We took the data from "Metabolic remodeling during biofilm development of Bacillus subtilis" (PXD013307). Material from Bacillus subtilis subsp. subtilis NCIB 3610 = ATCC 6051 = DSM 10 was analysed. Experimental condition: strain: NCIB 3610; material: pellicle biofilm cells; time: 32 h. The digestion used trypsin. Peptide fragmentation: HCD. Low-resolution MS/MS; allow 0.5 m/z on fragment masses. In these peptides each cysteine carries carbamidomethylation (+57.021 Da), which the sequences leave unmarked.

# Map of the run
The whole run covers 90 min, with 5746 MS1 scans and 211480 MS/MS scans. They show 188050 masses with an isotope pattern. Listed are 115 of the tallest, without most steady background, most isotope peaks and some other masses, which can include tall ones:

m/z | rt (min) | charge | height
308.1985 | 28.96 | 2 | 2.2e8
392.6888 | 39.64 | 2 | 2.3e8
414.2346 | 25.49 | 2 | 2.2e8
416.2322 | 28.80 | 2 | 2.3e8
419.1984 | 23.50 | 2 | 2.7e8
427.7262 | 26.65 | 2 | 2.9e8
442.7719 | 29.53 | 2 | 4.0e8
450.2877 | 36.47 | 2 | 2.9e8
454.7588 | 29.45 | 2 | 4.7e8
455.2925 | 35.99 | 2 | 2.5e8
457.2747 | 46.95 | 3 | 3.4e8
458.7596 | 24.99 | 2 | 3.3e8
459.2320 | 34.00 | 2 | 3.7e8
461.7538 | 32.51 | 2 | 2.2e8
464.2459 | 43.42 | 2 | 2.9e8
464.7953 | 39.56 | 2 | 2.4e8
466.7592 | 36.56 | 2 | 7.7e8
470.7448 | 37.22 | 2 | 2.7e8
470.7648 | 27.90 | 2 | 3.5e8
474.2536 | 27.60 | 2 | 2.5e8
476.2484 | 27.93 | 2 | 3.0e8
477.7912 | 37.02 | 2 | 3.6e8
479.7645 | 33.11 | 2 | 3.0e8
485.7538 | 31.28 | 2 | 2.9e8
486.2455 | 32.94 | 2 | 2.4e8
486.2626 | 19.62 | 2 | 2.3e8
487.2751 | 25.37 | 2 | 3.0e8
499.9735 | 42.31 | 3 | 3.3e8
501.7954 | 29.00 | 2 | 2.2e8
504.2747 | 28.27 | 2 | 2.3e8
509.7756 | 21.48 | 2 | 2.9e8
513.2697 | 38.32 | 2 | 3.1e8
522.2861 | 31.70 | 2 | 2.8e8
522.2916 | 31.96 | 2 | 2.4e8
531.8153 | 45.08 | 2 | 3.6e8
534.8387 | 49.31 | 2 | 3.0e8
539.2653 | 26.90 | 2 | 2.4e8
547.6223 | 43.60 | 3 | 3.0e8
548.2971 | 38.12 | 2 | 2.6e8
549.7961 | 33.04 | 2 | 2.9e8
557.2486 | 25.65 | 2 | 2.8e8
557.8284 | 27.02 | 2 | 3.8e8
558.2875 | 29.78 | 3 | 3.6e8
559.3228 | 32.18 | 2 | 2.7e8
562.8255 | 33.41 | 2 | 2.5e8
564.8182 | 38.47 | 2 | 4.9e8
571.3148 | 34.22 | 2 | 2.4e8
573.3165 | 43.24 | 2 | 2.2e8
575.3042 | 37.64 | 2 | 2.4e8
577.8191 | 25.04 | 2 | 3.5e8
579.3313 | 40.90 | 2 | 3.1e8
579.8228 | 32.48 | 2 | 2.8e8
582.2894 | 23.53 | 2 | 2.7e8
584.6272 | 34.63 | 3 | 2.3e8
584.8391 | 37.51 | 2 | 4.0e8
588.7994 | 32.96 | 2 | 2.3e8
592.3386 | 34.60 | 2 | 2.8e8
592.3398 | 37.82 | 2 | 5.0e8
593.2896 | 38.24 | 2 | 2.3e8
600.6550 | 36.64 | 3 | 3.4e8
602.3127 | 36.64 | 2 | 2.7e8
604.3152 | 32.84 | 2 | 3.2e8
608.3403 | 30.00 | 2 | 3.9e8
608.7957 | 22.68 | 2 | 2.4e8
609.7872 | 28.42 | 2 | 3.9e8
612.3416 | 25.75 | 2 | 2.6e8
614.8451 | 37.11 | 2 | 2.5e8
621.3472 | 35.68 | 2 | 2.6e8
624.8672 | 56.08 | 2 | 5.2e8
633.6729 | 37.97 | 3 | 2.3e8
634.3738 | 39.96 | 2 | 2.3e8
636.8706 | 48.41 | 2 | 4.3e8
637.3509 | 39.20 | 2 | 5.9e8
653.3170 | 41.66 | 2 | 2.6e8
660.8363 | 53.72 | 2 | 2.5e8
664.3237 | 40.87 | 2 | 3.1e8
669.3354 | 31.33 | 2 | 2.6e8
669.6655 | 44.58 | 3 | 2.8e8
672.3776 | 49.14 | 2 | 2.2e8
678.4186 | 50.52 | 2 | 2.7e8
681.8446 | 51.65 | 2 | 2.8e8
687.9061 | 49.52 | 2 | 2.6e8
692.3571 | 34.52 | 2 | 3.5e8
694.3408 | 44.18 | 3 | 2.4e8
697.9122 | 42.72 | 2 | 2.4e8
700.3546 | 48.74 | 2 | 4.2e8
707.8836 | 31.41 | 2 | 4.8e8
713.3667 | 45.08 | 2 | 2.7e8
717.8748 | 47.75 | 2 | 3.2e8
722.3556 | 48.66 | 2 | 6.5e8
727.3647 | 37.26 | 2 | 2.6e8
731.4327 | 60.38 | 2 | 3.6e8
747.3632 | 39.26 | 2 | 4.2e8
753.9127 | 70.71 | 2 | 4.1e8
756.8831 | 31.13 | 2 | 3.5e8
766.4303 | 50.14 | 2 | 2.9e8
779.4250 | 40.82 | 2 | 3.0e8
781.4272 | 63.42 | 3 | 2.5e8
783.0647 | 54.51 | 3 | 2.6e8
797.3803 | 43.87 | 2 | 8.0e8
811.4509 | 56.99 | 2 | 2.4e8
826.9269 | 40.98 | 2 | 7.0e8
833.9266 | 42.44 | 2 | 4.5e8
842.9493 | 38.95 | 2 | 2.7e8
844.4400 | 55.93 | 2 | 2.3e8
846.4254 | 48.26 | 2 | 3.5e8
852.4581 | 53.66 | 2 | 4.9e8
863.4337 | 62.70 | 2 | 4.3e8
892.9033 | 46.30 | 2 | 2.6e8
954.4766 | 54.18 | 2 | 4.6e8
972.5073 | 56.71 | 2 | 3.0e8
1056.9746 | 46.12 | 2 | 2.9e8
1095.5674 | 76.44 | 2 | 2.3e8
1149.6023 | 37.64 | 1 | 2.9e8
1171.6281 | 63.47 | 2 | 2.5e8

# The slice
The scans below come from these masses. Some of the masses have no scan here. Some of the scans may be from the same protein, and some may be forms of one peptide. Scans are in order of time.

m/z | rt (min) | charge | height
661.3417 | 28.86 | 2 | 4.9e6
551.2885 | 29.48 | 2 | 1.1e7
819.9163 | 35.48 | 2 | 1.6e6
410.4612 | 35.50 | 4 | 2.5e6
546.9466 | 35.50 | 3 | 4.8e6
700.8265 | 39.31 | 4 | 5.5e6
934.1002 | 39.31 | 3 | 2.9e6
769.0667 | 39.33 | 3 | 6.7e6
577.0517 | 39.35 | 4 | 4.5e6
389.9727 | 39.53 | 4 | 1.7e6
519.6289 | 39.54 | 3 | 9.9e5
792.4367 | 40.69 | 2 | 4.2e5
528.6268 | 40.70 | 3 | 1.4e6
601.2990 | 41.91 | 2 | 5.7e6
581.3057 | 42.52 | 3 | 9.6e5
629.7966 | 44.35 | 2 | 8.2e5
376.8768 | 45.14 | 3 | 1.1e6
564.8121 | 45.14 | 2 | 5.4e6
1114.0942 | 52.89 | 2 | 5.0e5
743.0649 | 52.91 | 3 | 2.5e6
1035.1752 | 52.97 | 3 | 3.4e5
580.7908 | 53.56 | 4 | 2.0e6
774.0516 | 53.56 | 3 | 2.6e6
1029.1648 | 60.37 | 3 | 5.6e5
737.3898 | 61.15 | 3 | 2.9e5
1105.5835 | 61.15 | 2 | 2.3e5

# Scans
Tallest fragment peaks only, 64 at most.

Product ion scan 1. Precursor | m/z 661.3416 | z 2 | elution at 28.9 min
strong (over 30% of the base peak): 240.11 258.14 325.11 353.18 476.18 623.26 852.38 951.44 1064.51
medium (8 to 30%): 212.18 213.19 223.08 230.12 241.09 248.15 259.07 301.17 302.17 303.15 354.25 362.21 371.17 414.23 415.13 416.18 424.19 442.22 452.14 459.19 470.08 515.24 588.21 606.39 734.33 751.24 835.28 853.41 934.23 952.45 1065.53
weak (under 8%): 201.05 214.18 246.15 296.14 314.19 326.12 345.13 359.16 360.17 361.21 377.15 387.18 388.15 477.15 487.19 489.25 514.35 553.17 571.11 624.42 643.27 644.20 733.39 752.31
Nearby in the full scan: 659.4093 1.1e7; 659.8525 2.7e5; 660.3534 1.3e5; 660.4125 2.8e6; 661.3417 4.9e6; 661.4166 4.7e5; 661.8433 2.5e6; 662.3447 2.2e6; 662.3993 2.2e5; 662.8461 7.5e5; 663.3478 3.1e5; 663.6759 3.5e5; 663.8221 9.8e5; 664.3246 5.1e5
Matched peaks:
mz,ion
248.15,y2 +TK
362.21,y3 +N
476.18,y4 +N
623.26,y5 +F
751.24,y6 +Q
852.38,y7 +T
951.44,y8 +V
1064.51,y9 +I
258.14,b2 +EQ
371.17,b3 +I
470.08,b4 +V
345.13,y3-NH3
459.19,y4-NH3
733.39,y6-H2O
734.33,y6-NH3
240.11,b2-H2O
353.18,b3-H2O
452.14,b4-H2O
553.17,b5-H2O
442.22,a4
230.12,a2 or y2-H2O
354.25,b3-H2O isotope
477.15,y4 isotope
624.42,y5 isotope
752.31,y6 isotope
853.41,y7 isotope
952.45,y8 isotope
1065.53,y9 isotope
What it could be:
1. EQIVTQFNNTK (confidence 99%)
From: Plipastatin synthase subunit E (ppsE, O31827)

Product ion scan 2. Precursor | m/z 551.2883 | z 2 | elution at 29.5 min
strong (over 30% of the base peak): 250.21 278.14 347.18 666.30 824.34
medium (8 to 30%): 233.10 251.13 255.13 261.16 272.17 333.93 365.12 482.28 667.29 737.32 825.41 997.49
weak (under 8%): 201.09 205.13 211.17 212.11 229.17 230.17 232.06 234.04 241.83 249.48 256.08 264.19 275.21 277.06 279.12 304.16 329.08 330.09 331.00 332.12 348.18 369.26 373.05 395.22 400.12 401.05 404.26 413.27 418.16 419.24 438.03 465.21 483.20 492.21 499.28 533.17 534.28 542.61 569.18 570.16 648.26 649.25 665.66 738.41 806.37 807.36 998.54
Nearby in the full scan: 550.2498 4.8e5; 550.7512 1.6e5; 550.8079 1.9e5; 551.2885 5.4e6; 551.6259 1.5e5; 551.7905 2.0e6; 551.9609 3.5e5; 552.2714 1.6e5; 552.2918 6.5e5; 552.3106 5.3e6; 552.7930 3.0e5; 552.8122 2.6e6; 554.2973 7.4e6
Matched peaks:
mz,ion
272.17,y2 +PR
482.28,y4 +PL
666.30,y6 +PS
333.93,y6++
737.32,y7 +A
824.34,y8 +S
278.14,b2 +NY
365.12,b3 +S
533.17,b5 +AP
255.13,y2-NH3
465.21,y4-NH3
648.26,y6-H2O
806.37,y8-H2O
261.16,b2-NH3
347.18,b3-H2O
418.16,b4-H2O
250.21,a2
483.20,y4 isotope
667.29,y6 isotope
738.41,y7 isotope
825.41,y8 isotope
What it could be:
1. NYSAPSPLPR (confidence 99%)
From: Plipastatin synthase subunit E (ppsE, O31827)

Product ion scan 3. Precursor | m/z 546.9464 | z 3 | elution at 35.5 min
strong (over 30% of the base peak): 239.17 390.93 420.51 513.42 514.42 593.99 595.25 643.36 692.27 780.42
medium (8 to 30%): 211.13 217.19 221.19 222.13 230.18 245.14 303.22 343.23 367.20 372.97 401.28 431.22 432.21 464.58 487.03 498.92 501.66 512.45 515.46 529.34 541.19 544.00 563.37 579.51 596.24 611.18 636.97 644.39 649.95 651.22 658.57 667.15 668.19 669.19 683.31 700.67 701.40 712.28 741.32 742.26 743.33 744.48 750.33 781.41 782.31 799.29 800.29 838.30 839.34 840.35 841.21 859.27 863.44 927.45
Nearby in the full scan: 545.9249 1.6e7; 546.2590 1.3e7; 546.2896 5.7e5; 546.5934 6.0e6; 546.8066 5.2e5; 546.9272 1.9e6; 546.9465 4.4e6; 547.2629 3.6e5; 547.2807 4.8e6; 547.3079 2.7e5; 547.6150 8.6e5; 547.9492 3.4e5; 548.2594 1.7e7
Matched peaks:
mz,ion
401.28,y3 +LIR
643.36,y5 +EL
780.42,y6 +H
390.93,y6++
927.45,y7 +F
579.51,y9++ +ET
636.97,y10++ +D
513.42,y12+++ +HQ
239.17,b2 +TH
367.20,b3 +Q
611.18,b5 +DE
712.28,b6 +T
859.27,b7 +F
498.92,b8++ +H
563.37,b9++ +E
211.13,a2
541.19,precursor-H2O+++
644.39,y5 isotope
781.41,y6 isotope
What it could be:
1. THQDETFHELLIR (confidence 99%)
From: Plipastatin synthase subunit E (ppsE, O31827)

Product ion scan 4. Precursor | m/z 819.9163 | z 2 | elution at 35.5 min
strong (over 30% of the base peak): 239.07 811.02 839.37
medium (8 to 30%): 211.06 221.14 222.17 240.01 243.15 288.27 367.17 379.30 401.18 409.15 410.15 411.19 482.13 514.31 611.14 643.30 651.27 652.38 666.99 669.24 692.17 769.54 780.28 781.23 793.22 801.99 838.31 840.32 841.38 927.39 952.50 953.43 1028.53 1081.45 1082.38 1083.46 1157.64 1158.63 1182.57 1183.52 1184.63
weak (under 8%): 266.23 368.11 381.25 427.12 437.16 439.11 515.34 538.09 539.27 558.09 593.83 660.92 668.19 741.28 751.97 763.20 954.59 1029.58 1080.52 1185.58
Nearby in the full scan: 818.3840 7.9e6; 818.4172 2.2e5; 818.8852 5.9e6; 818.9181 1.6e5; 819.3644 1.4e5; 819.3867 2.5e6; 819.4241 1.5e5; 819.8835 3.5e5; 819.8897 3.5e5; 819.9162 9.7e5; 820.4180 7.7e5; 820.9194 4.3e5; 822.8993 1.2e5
The same neutral mass as scan 3, in a different charge state and at about the same time. Shared peaks include scan 3's b2, b3, b5, y3, y5, y6 and y7.
Matched peaks:
mz,ion
288.27,y2 +IR
401.18,y3 +L
514.31,y4 +L
643.30,y5 +E
780.28,y6 +H
927.39,y7 +F
1028.53,y8 +T
1157.64,y9 +E
769.54,y12++ +HQD
239.07,b2 +TH
367.17,b3 +Q
482.13,b4 +D
611.14,b5 +E
221.14,b2-H2O
211.06,a2
811.02,precursor-H2O++
368.11,b3 isotope
515.34,y4 isotope
781.23,y6 isotope
1029.58,y8 isotope
1158.63,y9 isotope
What it could be:
1. THQDETFHELLIR (confidence 99%)
From: Plipastatin synthase subunit E (ppsE, O31827)

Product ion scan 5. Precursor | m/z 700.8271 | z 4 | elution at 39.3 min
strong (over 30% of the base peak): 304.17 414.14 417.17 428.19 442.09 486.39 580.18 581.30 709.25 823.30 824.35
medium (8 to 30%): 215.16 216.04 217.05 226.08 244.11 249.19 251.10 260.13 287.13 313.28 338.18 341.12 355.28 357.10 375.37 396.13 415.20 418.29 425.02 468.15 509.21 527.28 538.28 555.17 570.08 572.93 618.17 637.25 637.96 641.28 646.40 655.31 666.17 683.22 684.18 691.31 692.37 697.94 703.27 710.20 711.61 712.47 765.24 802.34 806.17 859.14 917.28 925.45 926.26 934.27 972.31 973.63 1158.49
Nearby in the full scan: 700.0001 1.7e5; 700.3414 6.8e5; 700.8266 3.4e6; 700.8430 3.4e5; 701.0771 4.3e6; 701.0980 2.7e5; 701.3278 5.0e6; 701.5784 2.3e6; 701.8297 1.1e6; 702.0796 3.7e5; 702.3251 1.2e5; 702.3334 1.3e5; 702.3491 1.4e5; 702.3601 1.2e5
Matched peaks:
mz,ion
304.17,y2 +ER
417.17,y3 +I
580.18,y4 +Y
709.25,y5 +E
355.28,y5++
823.30,y6 +N
414.14,b3 +EFH
527.28,b4 +L
641.28,b5 +N
972.31,b8 +SED
655.31,b11++ +ISH
925.45,b16++
691.31,y5-H2O
396.13,b3-H2O
509.21,b4-H2O
646.40,b11-H2O++
415.20,b3 isotope
418.29,y3 isotope
581.30,y4 isotope
710.20,y5 isotope
824.35,y6 isotope
What it could be:
1. EFHLNSEDISHLPTNDQNEYIER (confidence 99%)
From: Plipastatin synthase subunit E (ppsE, O31827)

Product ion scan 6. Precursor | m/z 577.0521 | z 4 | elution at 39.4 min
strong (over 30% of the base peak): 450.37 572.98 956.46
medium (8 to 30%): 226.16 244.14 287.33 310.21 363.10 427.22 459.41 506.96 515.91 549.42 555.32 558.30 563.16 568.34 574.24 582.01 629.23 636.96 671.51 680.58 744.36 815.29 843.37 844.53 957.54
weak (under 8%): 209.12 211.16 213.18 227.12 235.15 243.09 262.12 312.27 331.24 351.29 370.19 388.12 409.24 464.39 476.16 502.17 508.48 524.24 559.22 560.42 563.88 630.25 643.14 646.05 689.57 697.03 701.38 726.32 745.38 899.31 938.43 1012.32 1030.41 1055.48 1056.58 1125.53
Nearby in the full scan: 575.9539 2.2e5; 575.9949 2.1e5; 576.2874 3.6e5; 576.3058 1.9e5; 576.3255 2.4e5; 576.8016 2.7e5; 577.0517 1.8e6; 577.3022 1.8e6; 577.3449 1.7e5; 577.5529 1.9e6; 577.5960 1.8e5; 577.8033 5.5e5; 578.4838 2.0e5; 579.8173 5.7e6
Matched peaks:
mz,ion
262.12,y2 +DK
363.10,y3 +T
476.16,y4 +L
287.33,y5++ +P
701.38,y6 +K
351.29,y6++
815.29,y7 +N
508.48,y9++ +SL
582.01,y10++ +F
459.41,b7++
1030.41,b8 +L
515.91,b8++
646.05,b10++ +IF
689.57,b11++ +S
244.14,y2-H2O
555.32,y5-H2O
899.31,b7-H2O
450.37,b7-H2O++
1125.53,b9-H2O
680.58,b11-H2O++
636.96,b10-H2O++ or y16-H2O+++
What it could be:
1. ESYHREDLIFSLNKPLTDK (confidence 99%)
From: Plipastatin synthase subunit E (ppsE, O31827)

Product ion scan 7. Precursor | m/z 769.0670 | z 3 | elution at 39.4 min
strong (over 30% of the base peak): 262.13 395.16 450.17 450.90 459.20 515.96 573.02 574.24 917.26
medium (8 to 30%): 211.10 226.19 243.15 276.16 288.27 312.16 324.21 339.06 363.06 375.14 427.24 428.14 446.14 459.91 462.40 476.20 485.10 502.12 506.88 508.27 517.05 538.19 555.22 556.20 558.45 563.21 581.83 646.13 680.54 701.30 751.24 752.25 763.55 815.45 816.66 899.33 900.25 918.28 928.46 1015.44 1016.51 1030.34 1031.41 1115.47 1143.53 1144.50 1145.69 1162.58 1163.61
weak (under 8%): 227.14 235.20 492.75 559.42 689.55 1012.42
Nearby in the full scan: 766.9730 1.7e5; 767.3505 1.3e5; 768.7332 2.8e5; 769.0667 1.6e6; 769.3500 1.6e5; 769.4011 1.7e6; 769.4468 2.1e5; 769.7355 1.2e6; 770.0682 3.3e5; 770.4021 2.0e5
The same neutral mass as scan 6, in a different charge state and at about the same time. Recurring here: scan 6's b11++, y2, y3, y4, y6, y7, y9++ and y10++.
Matched peaks:
mz,ion
262.13,y2 +DK
363.06,y3 +T
476.20,y4 +L
573.02,y5 +P
701.30,y6 +K
815.45,y7 +N
928.46,y8 +L
1015.44,y9 +S
508.27,y9++
1162.58,y10 +F
581.83,y10++
752.25,y13++ +DLI
502.12,y13+++
917.26,b7
459.20,b7++
1030.34,b8 +L
515.96,b8++
1143.53,b9 +I
646.13,b10++ +F
689.55,b11++ +S
555.22,y5-H2O
899.33,b7-H2O
1012.42,b8-H2O
563.21,b9-H2O++
918.28,b7 isotope
1163.61,y10 isotope
What it could be:
1. ESYHREDLIFSLNKPLTDK (confidence 99%)
From: Plipastatin synthase subunit E (ppsE, O31827)

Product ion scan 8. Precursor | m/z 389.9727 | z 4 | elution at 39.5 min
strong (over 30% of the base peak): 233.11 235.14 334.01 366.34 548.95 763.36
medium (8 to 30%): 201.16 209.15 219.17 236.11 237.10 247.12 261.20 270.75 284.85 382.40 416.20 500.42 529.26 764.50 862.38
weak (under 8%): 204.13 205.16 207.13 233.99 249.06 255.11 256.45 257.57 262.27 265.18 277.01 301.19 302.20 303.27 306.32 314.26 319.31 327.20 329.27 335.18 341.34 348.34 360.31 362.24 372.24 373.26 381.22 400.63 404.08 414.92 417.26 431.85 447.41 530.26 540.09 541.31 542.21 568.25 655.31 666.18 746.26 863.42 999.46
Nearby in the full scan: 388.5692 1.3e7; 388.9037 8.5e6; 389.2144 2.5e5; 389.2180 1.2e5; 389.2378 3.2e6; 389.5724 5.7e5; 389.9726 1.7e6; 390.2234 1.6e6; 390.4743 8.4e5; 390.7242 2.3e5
Matched peaks:
mz,ion
329.27,y3 +GPR
416.20,y4 +S
529.26,y5 +L
763.36,y7 +PH
382.40,y7++
862.38,y8 +V
431.85,y8++
999.46,y9 +H
500.42,y9++
334.01,y9+++
548.95,y10++ +P
366.34,y10+++
201.16,b2 +TV
417.26,y4 isotope
764.50,y7 isotope
863.42,y8 isotope
What it could be:
1. TVFLPHVPHLSGPR (confidence 99%)
From: Plipastatin synthase subunit E (ppsE, O31827)

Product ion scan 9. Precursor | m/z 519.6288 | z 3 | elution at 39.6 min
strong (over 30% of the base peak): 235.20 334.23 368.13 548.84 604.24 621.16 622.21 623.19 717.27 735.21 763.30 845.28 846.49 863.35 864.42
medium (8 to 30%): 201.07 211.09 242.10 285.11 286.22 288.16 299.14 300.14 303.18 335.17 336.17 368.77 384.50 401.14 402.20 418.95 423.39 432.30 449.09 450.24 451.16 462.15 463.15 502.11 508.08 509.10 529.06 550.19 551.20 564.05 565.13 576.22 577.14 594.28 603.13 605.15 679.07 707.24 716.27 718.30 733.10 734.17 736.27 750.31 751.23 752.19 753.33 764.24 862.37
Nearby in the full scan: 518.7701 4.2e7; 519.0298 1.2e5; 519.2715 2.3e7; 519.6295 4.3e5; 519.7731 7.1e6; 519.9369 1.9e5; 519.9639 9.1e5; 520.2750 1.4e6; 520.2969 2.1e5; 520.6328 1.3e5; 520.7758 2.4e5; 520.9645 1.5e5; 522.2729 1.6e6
Same neutral mass as scan 8, at another charge and at about the same time. Shared peaks include scan 8's b2, y7, y8 and y10++.
Matched peaks:
mz,ion
763.30,y7
862.37,y8 +V
548.84,y10++ +PH
679.07,y12++ +FL
201.07,b2 +TV
764.24,y7 isotope
What it could be:
1. TVFLPHVPHLSGPR (confidence 90%)
From: Plipastatin synthase subunit E (ppsE, O31827)

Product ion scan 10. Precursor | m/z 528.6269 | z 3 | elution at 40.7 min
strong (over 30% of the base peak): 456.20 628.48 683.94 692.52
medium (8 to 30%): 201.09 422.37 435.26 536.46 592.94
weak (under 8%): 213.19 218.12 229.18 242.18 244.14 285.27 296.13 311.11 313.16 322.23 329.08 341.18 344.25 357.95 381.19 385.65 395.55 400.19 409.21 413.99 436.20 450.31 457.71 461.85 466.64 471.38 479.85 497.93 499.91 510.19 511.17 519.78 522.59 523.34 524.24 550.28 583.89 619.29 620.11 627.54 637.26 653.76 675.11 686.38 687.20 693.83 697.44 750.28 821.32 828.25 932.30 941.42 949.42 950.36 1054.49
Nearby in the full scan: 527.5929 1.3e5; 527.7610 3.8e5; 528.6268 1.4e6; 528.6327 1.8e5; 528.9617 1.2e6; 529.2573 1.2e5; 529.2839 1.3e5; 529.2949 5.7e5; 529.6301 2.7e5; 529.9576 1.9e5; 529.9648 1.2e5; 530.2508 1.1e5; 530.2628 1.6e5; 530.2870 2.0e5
Matched peaks:
mz,ion
435.26,y3 +IFR
550.28,y4 +D
687.20,y5 +H
422.37,y6++ +R
479.85,y7++ +D
536.46,y8++ +I
592.94,y9++ +I
628.48,y10++ +A
692.52,y11++ +Q
201.09,b2 +SI
329.08,b3 +Q
400.19,b4 +A
941.42,y7-NH3
522.59,precursor-H2O+++
436.20,y3 isotope
What it could be:
1. SIQAIIDRHDIFR (confidence 99%)
From: Plipastatin synthase subunit E (ppsE, O31827)

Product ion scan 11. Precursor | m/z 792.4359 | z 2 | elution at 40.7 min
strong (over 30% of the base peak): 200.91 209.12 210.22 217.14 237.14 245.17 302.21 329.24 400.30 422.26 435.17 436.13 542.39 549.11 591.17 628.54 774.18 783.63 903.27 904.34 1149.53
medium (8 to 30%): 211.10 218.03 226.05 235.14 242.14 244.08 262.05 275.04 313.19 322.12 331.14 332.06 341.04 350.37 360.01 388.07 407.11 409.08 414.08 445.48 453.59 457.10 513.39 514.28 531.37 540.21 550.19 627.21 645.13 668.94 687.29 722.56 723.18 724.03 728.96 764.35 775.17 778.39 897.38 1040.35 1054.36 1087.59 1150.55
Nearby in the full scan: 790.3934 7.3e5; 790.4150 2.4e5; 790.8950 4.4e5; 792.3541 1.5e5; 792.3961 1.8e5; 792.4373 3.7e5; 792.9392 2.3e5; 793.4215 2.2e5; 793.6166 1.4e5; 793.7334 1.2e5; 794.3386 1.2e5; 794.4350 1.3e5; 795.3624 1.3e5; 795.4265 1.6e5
Same neutral mass as scan 10, in a different charge state and at about the same time. Shared peaks include scan 10's b2, b3, b4, y3, y5, y6++ and y10++.
Matched peaks:
mz,ion
322.12,y2 +FR
435.17,y3 +I
687.29,y5 +HD
422.26,y6++ +R
628.54,y10++
200.91,b2 +SI
329.24,b3 +Q
400.30,b4 +A
513.39,b5 +I
897.38,b8 +IDR
1149.53,b10 +HD
783.63,precursor-H2O++
1150.55,b10 isotope
What it could be:
1. SIQAIIDRHDIFR (confidence 99%)
From: Plipastatin synthase subunit E (ppsE, O31827)

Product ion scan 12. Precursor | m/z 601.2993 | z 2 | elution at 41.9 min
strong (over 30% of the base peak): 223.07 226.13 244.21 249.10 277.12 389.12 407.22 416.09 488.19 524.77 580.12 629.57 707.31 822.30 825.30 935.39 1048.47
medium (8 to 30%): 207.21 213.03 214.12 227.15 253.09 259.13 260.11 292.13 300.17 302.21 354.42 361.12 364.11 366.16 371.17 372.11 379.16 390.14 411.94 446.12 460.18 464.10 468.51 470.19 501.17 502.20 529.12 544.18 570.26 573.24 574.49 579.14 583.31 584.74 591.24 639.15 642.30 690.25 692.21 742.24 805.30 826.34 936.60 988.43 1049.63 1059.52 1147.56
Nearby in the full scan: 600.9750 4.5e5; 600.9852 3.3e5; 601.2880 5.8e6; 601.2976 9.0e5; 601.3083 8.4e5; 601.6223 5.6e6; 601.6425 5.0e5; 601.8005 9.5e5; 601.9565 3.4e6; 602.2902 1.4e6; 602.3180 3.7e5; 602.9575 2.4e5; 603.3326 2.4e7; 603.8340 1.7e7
Matched peaks:
mz,ion
639.15,y5
825.30,y6 +W
988.43,y7 +Y
1059.52,y8 +A
214.12,b3 +AAA
826.34,y6 isotope
What it could be:
1. AAAYWDTYLK (confidence 90%)
From: Plipastatin synthase subunit E (ppsE, O31827)

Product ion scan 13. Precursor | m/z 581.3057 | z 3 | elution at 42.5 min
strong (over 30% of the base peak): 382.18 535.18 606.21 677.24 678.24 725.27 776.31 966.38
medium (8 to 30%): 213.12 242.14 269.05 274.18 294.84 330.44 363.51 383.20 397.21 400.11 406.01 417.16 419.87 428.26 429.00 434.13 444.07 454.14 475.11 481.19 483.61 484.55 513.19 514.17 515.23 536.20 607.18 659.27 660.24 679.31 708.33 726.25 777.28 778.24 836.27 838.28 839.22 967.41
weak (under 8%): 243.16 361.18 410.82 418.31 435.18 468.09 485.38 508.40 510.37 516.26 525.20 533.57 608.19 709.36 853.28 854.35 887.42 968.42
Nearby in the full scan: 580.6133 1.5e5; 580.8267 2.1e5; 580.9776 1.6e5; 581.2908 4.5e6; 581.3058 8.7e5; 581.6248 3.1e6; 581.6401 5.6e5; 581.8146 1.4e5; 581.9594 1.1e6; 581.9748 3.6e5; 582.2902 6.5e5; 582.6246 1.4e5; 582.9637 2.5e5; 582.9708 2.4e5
Matched peaks:
mz,ion
361.18,y3 +TIK
508.40,y4 +F
708.33,y6 +SL
836.27,y7 +Q
483.61,y8++ +E
444.07,b4
454.14,b8++
242.14,y2-H2O
709.36,y6 isotope
What it could be:
1. KEEGAYVEQSLFTIK (confidence 99%)
From: Plipastatin synthase subunit E (ppsE, O31827)

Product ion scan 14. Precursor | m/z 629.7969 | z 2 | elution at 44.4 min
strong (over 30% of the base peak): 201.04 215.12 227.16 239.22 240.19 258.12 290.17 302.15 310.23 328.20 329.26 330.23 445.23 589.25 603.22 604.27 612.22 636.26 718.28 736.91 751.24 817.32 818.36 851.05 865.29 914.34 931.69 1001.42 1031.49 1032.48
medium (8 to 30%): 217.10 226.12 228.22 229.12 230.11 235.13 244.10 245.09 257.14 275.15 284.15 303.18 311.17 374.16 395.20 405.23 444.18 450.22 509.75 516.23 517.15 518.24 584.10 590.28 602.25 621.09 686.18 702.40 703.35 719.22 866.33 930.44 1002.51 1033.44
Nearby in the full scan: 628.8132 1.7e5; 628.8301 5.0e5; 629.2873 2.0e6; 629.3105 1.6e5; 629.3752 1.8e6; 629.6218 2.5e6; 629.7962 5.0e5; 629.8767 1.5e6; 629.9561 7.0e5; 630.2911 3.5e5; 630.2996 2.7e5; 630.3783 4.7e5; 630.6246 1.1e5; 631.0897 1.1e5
Matched peaks:
mz,ion
450.22,y3 +FQR
636.26,y4 +W
751.24,y5 +D
914.34,y6 +Y
1001.42,y7 +S
258.12,b3 +GSL
1002.51,y7 isotope
What it could be:
1. GSLSYDWFQR (confidence 90%)
From: Plipastatin synthase subunit E (ppsE, O31827)

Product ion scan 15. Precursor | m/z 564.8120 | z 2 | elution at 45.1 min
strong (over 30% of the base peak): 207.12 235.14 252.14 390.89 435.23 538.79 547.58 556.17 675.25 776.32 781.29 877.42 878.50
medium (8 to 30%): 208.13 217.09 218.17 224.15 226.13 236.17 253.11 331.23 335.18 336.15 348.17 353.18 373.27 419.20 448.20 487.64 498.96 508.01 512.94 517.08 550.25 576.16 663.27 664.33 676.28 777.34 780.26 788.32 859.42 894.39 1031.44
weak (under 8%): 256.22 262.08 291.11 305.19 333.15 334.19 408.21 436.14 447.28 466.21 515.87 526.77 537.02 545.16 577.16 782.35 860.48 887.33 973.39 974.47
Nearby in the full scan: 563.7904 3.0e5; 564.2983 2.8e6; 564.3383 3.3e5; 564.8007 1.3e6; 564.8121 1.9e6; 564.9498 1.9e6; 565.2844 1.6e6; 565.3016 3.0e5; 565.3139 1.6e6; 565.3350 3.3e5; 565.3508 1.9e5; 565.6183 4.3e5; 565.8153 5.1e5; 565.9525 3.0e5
Matched peaks:
mz,ion
435.23,y3 +LFR
550.25,y4 +D
663.27,y5 +I
776.32,y6 +I
877.42,y7 +T
508.01,y8++ +H
252.14,b2 +NH
353.18,b3 +T
466.21,b4 +I
305.19,y2-NH3
859.42,y7-H2O
235.14,b2-NH3
335.18,b3-H2O
336.15,b3-NH3
448.20,b4-H2O
224.15,a2
556.17,precursor-H2O++
436.14,y3 isotope
664.33,y5 isotope
777.34,y6 isotope
878.50,y7 isotope
What it could be:
1. NHTIIDLFR (confidence 99%)
From: Plipastatin synthase subunit E (ppsE, O31827)

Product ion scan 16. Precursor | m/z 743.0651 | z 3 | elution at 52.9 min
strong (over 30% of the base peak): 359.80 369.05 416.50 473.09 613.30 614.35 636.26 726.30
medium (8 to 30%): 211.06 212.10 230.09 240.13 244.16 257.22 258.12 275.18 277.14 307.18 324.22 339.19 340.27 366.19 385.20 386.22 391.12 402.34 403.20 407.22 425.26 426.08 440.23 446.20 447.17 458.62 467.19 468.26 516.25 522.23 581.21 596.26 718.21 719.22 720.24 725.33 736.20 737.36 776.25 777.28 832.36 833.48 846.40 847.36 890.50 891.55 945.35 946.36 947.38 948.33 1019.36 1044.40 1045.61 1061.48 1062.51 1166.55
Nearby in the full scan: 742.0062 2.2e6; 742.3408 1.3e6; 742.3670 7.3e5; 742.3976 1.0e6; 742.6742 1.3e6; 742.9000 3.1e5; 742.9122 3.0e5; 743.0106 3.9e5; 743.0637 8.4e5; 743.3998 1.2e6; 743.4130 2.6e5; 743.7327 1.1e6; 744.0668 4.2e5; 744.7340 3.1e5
Matched peaks:
mz,ion
275.18,y2 +QK
516.25,y4 +LQ
613.30,y5 +P
776.25,y6 +Y
890.50,y7 +N
1019.36,y8 +E
1166.55,y9 +F
258.12,b2 +QE
736.20,b6
369.05,b6++
425.26,b7++ +I
1061.48,b9 +IV
726.30,b12++ +FEN
257.22,y2-H2O
385.20,y3-H2O
386.22,y3-NH3
240.13,b2-H2O
467.19,b4-NH3
581.21,b5-H2O
832.36,b7-NH3
230.09,a2
614.35,y5 isotope
777.28,y6 isotope
833.48,b7-NH3 isotope
891.55,y7 isotope
1062.51,b9 isotope
What it could be:
1. QELIDHIIVFENYPLQQK (confidence 99%)
From: Plipastatin synthase subunit E (ppsE, O31827)

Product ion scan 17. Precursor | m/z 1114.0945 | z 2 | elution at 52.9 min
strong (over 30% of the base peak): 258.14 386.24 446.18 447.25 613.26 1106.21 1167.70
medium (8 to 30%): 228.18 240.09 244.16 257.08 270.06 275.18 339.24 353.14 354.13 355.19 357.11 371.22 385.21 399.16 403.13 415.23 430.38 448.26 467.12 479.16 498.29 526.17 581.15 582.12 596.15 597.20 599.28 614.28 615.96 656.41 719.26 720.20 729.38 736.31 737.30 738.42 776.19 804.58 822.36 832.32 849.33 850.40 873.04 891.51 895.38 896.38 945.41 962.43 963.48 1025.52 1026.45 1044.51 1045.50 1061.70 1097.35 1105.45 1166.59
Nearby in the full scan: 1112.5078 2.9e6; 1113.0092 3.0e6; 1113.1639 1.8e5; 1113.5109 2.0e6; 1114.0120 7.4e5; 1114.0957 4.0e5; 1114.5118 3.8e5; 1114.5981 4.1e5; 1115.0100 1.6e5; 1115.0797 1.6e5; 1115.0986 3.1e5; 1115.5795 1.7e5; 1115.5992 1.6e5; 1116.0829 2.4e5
The same neutral mass as scan 16, in a different charge state and at about the same time. Recurring here: that scan's b2, b6, b9, y2, y5, y6 and y9.
Matched peaks:
mz,ion
275.18,y2 +QK
403.13,y3 +Q
613.26,y5 +PL
776.19,y6 +Y
1166.59,y9 +FEN
258.14,b2 +QE
371.22,b3 +L
599.28,b5 +ID
736.31,b6 +H
849.33,b7 +I
962.43,b8 +I
1061.70,b9 +V
257.08,y2-H2O
385.21,y3-H2O
386.24,y3-NH3
498.29,y4-H2O
240.09,b2-H2O
353.14,b3-H2O
354.13,b3-NH3
467.12,b4-NH3
581.15,b5-H2O
719.26,b6-NH3
832.32,b7-NH3
945.41,b8-NH3
1044.51,b9-NH3
614.28,y5 isotope
720.20,b6-NH3 isotope
737.30,b6 isotope
850.40,b7 isotope
963.48,b8 isotope
What it could be:
1. QELIDHIIVFENYPLQQK (confidence 99%)
From: Plipastatin synthase subunit E (ppsE, O31827)

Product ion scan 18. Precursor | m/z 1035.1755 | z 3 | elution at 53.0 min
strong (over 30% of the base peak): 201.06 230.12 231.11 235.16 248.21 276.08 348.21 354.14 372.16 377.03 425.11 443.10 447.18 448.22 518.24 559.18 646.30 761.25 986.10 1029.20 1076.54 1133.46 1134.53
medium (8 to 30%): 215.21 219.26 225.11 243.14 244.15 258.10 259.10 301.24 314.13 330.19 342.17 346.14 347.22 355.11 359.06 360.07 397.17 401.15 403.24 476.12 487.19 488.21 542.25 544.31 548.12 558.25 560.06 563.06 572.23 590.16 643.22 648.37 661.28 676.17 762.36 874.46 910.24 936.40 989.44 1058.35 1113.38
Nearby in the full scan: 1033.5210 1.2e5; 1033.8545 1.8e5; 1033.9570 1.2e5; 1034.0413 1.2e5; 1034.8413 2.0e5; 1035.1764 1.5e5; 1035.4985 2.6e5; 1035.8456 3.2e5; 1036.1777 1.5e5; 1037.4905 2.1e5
Matched peaks:
mz,ion
448.22,y4
563.06,y5 +D
676.17,y6 +L
1113.38,y20++
643.22,b12++
487.19,b4-H2O
488.21,b4-NH3
558.25,b5-H2O
559.18,b5-NH3
248.21,a2
661.28,a6
258.10,b2-H2O or y2-H2O
276.08,y2 or b2
359.06,b3-H2O or y3-H2O
377.03,b3 or y3
910.24,y16++ or y8
What it could be:
1. QFTQALSTAAQHPHMPIADFSFLDATEK as its M+1 isotope (confidence 75%)
From: Plipastatin synthase subunit E (ppsE, O31827), if the peptide is right

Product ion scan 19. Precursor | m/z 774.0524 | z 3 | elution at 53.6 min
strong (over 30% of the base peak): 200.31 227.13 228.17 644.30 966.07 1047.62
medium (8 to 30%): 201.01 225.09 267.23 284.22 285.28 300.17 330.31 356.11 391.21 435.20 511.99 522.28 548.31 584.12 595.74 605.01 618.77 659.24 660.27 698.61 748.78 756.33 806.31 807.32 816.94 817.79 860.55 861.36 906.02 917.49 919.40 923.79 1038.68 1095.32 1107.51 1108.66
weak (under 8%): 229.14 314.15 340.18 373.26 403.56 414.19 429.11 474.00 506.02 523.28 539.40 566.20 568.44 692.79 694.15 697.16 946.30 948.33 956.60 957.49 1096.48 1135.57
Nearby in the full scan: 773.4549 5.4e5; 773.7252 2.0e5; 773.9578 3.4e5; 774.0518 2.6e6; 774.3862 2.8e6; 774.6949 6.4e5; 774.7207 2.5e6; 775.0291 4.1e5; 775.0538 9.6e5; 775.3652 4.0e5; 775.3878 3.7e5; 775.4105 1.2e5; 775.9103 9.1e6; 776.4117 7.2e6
Matched peaks:
mz,ion
435.20,y3 +FLR
522.28,y4 +S
659.24,y5 +H
330.31,y5++
806.31,y6 +F
919.40,y7 +L
1107.51,y9 +GM
618.77,y10++ +E
816.94,y13++ +HMQ
860.55,y14++ +S
644.30,y16+++ +PL
698.61,y17+++ +Y
228.17,b2 +NI
391.21,b3 +Y
373.26,b3-H2O
200.31,a2
748.78,y12++ or b13-H2O++
523.28,y4 isotope
660.27,y5 isotope
1108.66,y9 isotope
What it could be:
1. NIYPLSHMQEGMLFHSFLR (confidence 99%)
From: Plipastatin synthase subunit E (ppsE, O31827)

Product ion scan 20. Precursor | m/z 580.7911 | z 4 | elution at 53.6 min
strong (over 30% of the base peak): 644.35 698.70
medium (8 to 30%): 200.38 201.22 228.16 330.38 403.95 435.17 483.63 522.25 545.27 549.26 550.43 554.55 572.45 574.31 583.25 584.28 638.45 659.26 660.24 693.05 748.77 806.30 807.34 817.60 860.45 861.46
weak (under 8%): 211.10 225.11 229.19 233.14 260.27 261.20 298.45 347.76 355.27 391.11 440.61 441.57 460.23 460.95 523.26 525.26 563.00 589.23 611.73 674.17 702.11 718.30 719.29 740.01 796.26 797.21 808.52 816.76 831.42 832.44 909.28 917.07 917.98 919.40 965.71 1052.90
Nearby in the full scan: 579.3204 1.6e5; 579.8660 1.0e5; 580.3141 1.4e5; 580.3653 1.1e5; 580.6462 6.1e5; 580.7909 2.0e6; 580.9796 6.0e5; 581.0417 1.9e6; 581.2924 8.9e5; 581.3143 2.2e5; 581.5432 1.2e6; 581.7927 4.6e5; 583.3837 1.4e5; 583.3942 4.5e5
Same neutral mass as scan 19, in a different charge state and at about the same time. The peaks in common include that scan's y5, y5++, y6, y7, y13++, y14++, y16+++ and y17+++.
Matched peaks:
mz,ion
435.17,y3 +FLR
522.25,y4 +S
659.26,y5 +H
330.38,y5++
806.30,y6 +F
403.95,y6++
919.40,y7 +L
554.55,y9++ +GM
816.76,y13++
860.45,y14++ +S
917.07,y15++ +L
965.71,y16++ +P
644.35,y16+++
698.70,y17+++ +Y
228.16,b2 +NI
391.11,b3 +Y
831.42,b14++
211.10,b2-NH3
583.25,b5-H2O
545.27,y9-H2O++ or y13+++
748.77,y12++ or b13-H2O++
523.26,y4 isotope
660.24,y5 isotope
What it could be:
1. NIYPLSHMQEGMLFHSFLR (confidence 99%)
From: Plipastatin synthase subunit E (ppsE, O31827)

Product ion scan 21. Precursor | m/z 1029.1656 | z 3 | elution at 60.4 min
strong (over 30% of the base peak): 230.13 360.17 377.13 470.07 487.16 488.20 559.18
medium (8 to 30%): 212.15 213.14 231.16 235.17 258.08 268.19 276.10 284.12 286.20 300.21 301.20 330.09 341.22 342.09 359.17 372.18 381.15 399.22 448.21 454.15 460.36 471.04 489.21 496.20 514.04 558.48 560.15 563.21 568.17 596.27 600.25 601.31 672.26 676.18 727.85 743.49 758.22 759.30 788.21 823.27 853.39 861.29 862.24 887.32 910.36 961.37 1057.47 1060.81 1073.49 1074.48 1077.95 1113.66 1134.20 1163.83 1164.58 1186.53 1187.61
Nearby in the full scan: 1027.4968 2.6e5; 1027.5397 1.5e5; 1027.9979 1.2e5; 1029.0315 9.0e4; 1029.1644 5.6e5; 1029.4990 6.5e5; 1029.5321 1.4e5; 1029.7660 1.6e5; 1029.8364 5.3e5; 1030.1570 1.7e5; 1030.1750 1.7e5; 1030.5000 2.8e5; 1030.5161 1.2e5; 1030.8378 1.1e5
Matched peaks:
mz,ion
276.10,y2 +EK
377.13,y3 +T
448.21,y4 +A
563.21,y5 +D
676.18,y6 +L
823.27,y7 +F
910.36,y8 +S
1057.47,y9 +F
1077.95,y19++
1113.66,y20++ +A
360.17,b3 +[Gln->pyro-Glu]-QFT
488.20,b4 +Q
559.18,b5 +A
672.26,b6 +L
258.08,y2-H2O
359.17,y3-H2O
342.09,b3-H2O
470.07,b4-H2O
471.04,b4-H2O isotope
489.21,b4 isotope
560.15,b5 isotope
What it could be:
1. [Gln->pyro-Glu]-QFTQALSTAAQHPHMPIADFSFLDATEK (confidence 99%)
From: Plipastatin synthase subunit E (ppsE, O31827)

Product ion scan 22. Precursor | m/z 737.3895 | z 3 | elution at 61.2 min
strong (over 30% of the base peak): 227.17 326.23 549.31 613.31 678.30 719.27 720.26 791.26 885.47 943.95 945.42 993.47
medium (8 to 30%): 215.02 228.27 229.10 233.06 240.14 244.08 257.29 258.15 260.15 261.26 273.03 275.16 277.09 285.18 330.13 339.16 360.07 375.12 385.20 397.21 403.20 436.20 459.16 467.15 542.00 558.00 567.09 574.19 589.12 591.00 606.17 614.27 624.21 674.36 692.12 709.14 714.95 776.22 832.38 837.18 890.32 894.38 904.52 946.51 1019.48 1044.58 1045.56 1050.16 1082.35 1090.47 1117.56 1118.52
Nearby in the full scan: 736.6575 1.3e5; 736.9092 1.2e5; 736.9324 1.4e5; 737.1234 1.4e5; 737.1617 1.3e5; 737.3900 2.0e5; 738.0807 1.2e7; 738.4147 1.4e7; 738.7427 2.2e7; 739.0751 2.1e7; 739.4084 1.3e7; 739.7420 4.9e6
Relative to scan 16, this peptide measures about 17.03 Da lighter. Recurring here: that scan's y2, y5, y7 and y8. Moved by the same mass: scan 16's b6 to 719.27, b9 to 1044.58.
Matched peaks:
mz,ion
275.16,y2 +QK
403.20,y3 +Q
613.31,y5 +PL
890.32,y7 +NY
1019.48,y8 +E
1050.16,y17++
467.15,b4
719.27,b6 +DH
832.38,b7 +I
945.42,b8 +I
1044.58,b9 +V
904.52,b15++
258.15,y2-NH3
385.20,y3-H2O
326.23,a3
614.27,y5 isotope
946.51,b8 isotope
1045.56,b9 isotope
What it could be:
1. [Gln->pyro-Glu]-QELIDHIIVFENYPLQQK (confidence 99%)
From: Plipastatin synthase subunit E (ppsE, O31827)

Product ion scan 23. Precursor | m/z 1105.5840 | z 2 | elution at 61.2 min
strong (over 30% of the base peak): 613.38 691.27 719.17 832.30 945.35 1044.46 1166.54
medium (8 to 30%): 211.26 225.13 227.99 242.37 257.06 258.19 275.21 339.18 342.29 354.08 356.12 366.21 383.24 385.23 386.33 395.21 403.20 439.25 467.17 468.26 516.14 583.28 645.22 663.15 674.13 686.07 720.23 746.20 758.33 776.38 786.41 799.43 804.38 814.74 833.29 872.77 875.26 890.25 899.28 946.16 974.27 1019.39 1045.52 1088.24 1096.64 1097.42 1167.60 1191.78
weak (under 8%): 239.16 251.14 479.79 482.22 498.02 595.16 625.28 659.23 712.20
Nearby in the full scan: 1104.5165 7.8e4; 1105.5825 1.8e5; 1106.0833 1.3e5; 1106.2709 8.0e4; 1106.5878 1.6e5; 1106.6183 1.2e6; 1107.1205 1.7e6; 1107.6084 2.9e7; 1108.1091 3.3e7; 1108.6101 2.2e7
The same neutral mass as scan 22, in a different charge state and at about the same time. Shared peaks include scan 22's b6, b7, b8, b9, y2, y3, y5 and y8.
Matched peaks:
mz,ion
275.21,y2 +QK
403.20,y3 +Q
516.14,y4 +L
613.38,y5 +P
776.38,y6 +Y
1019.39,y8 +EN
1166.54,y9 +F
354.08,b3 +[Gln->pyro-Glu]-QEL
467.17,b4 +I
719.17,b6 +DH
832.30,b7 +I
945.35,b8 +I
1044.46,b9 +V
799.43,b13++
257.06,y2-H2O
385.23,y3-H2O
595.16,y5-H2O
758.33,y6-H2O
439.25,a4
691.27,a6
804.38,a7
1096.64,precursor-H2O++
468.26,b4 isotope
720.23,b6 isotope
833.29,b7 isotope
946.16,b8 isotope
1045.52,b9 isotope
1167.60,y9 isotope
What it could be:
1. [Gln->pyro-Glu]-QELIDHIIVFENYPLQQK (confidence 99%)
From: Plipastatin synthase subunit E (ppsE, O31827)

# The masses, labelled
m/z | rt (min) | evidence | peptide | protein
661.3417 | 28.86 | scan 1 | EQIVTQFNNTK | ppsE
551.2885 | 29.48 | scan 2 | NYSAPSPLPR | ppsE
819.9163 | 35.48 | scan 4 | THQDETFHELLIR | ppsE
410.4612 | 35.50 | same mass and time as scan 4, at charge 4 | THQDETFHELLIR | ppsE
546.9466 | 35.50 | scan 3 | THQDETFHELLIR | ppsE
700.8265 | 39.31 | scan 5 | EFHLNSEDISHLPTNDQNEYIER | ppsE
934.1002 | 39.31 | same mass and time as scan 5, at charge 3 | EFHLNSEDISHLPTNDQNEYIER | ppsE
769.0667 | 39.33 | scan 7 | ESYHREDLIFSLNKPLTDK | ppsE
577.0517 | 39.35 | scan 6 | ESYHREDLIFSLNKPLTDK | ppsE
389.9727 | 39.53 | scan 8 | TVFLPHVPHLSGPR | ppsE
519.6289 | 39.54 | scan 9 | TVFLPHVPHLSGPR | ppsE
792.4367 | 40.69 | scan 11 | SIQAIIDRHDIFR | ppsE
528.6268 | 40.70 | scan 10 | SIQAIIDRHDIFR | ppsE
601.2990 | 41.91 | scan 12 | AAAYWDTYLK | ppsE
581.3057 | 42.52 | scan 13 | KEEGAYVEQSLFTIK | ppsE
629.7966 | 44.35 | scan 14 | GSLSYDWFQR | ppsE
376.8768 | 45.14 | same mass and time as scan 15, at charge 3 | NHTIIDLFR | ppsE
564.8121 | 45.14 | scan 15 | NHTIIDLFR | ppsE
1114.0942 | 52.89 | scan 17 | QELIDHIIVFENYPLQQK | ppsE
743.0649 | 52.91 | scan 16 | QELIDHIIVFENYPLQQK | ppsE
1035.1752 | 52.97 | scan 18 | QFTQALSTAAQHPHMPIADFSFLDATEK as its M+1 isotope (uncertain) | ppsE, if the peptide is right
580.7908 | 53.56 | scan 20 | NIYPLSHMQEGMLFHSFLR | ppsE
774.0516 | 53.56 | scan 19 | NIYPLSHMQEGMLFHSFLR | ppsE
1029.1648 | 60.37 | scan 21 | [Gln->pyro-Glu]-QFTQALSTAAQHPHMPIADFSFLDATEK | ppsE
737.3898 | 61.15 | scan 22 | [Gln->pyro-Glu]-QELIDHIIVFENYPLQQK | ppsE
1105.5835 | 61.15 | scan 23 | [Gln->pyro-Glu]-QELIDHIIVFENYPLQQK | ppsE

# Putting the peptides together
- Scans 1, 2, 3, 4, 5, 6, 7, 8, 9, 10, 11, 12, 13, 14, 15, 16, 17, 19, 20, 21, 22 and 23: 14 peptides of Plipastatin synthase subunit E (ppsE, O31827). These scans cover residues 16-86, 94-116, 205-224, 232-250, 316-328, 355-372, 431-469 and 475-483 of its 1279 residues. Scan 18 may belong here too.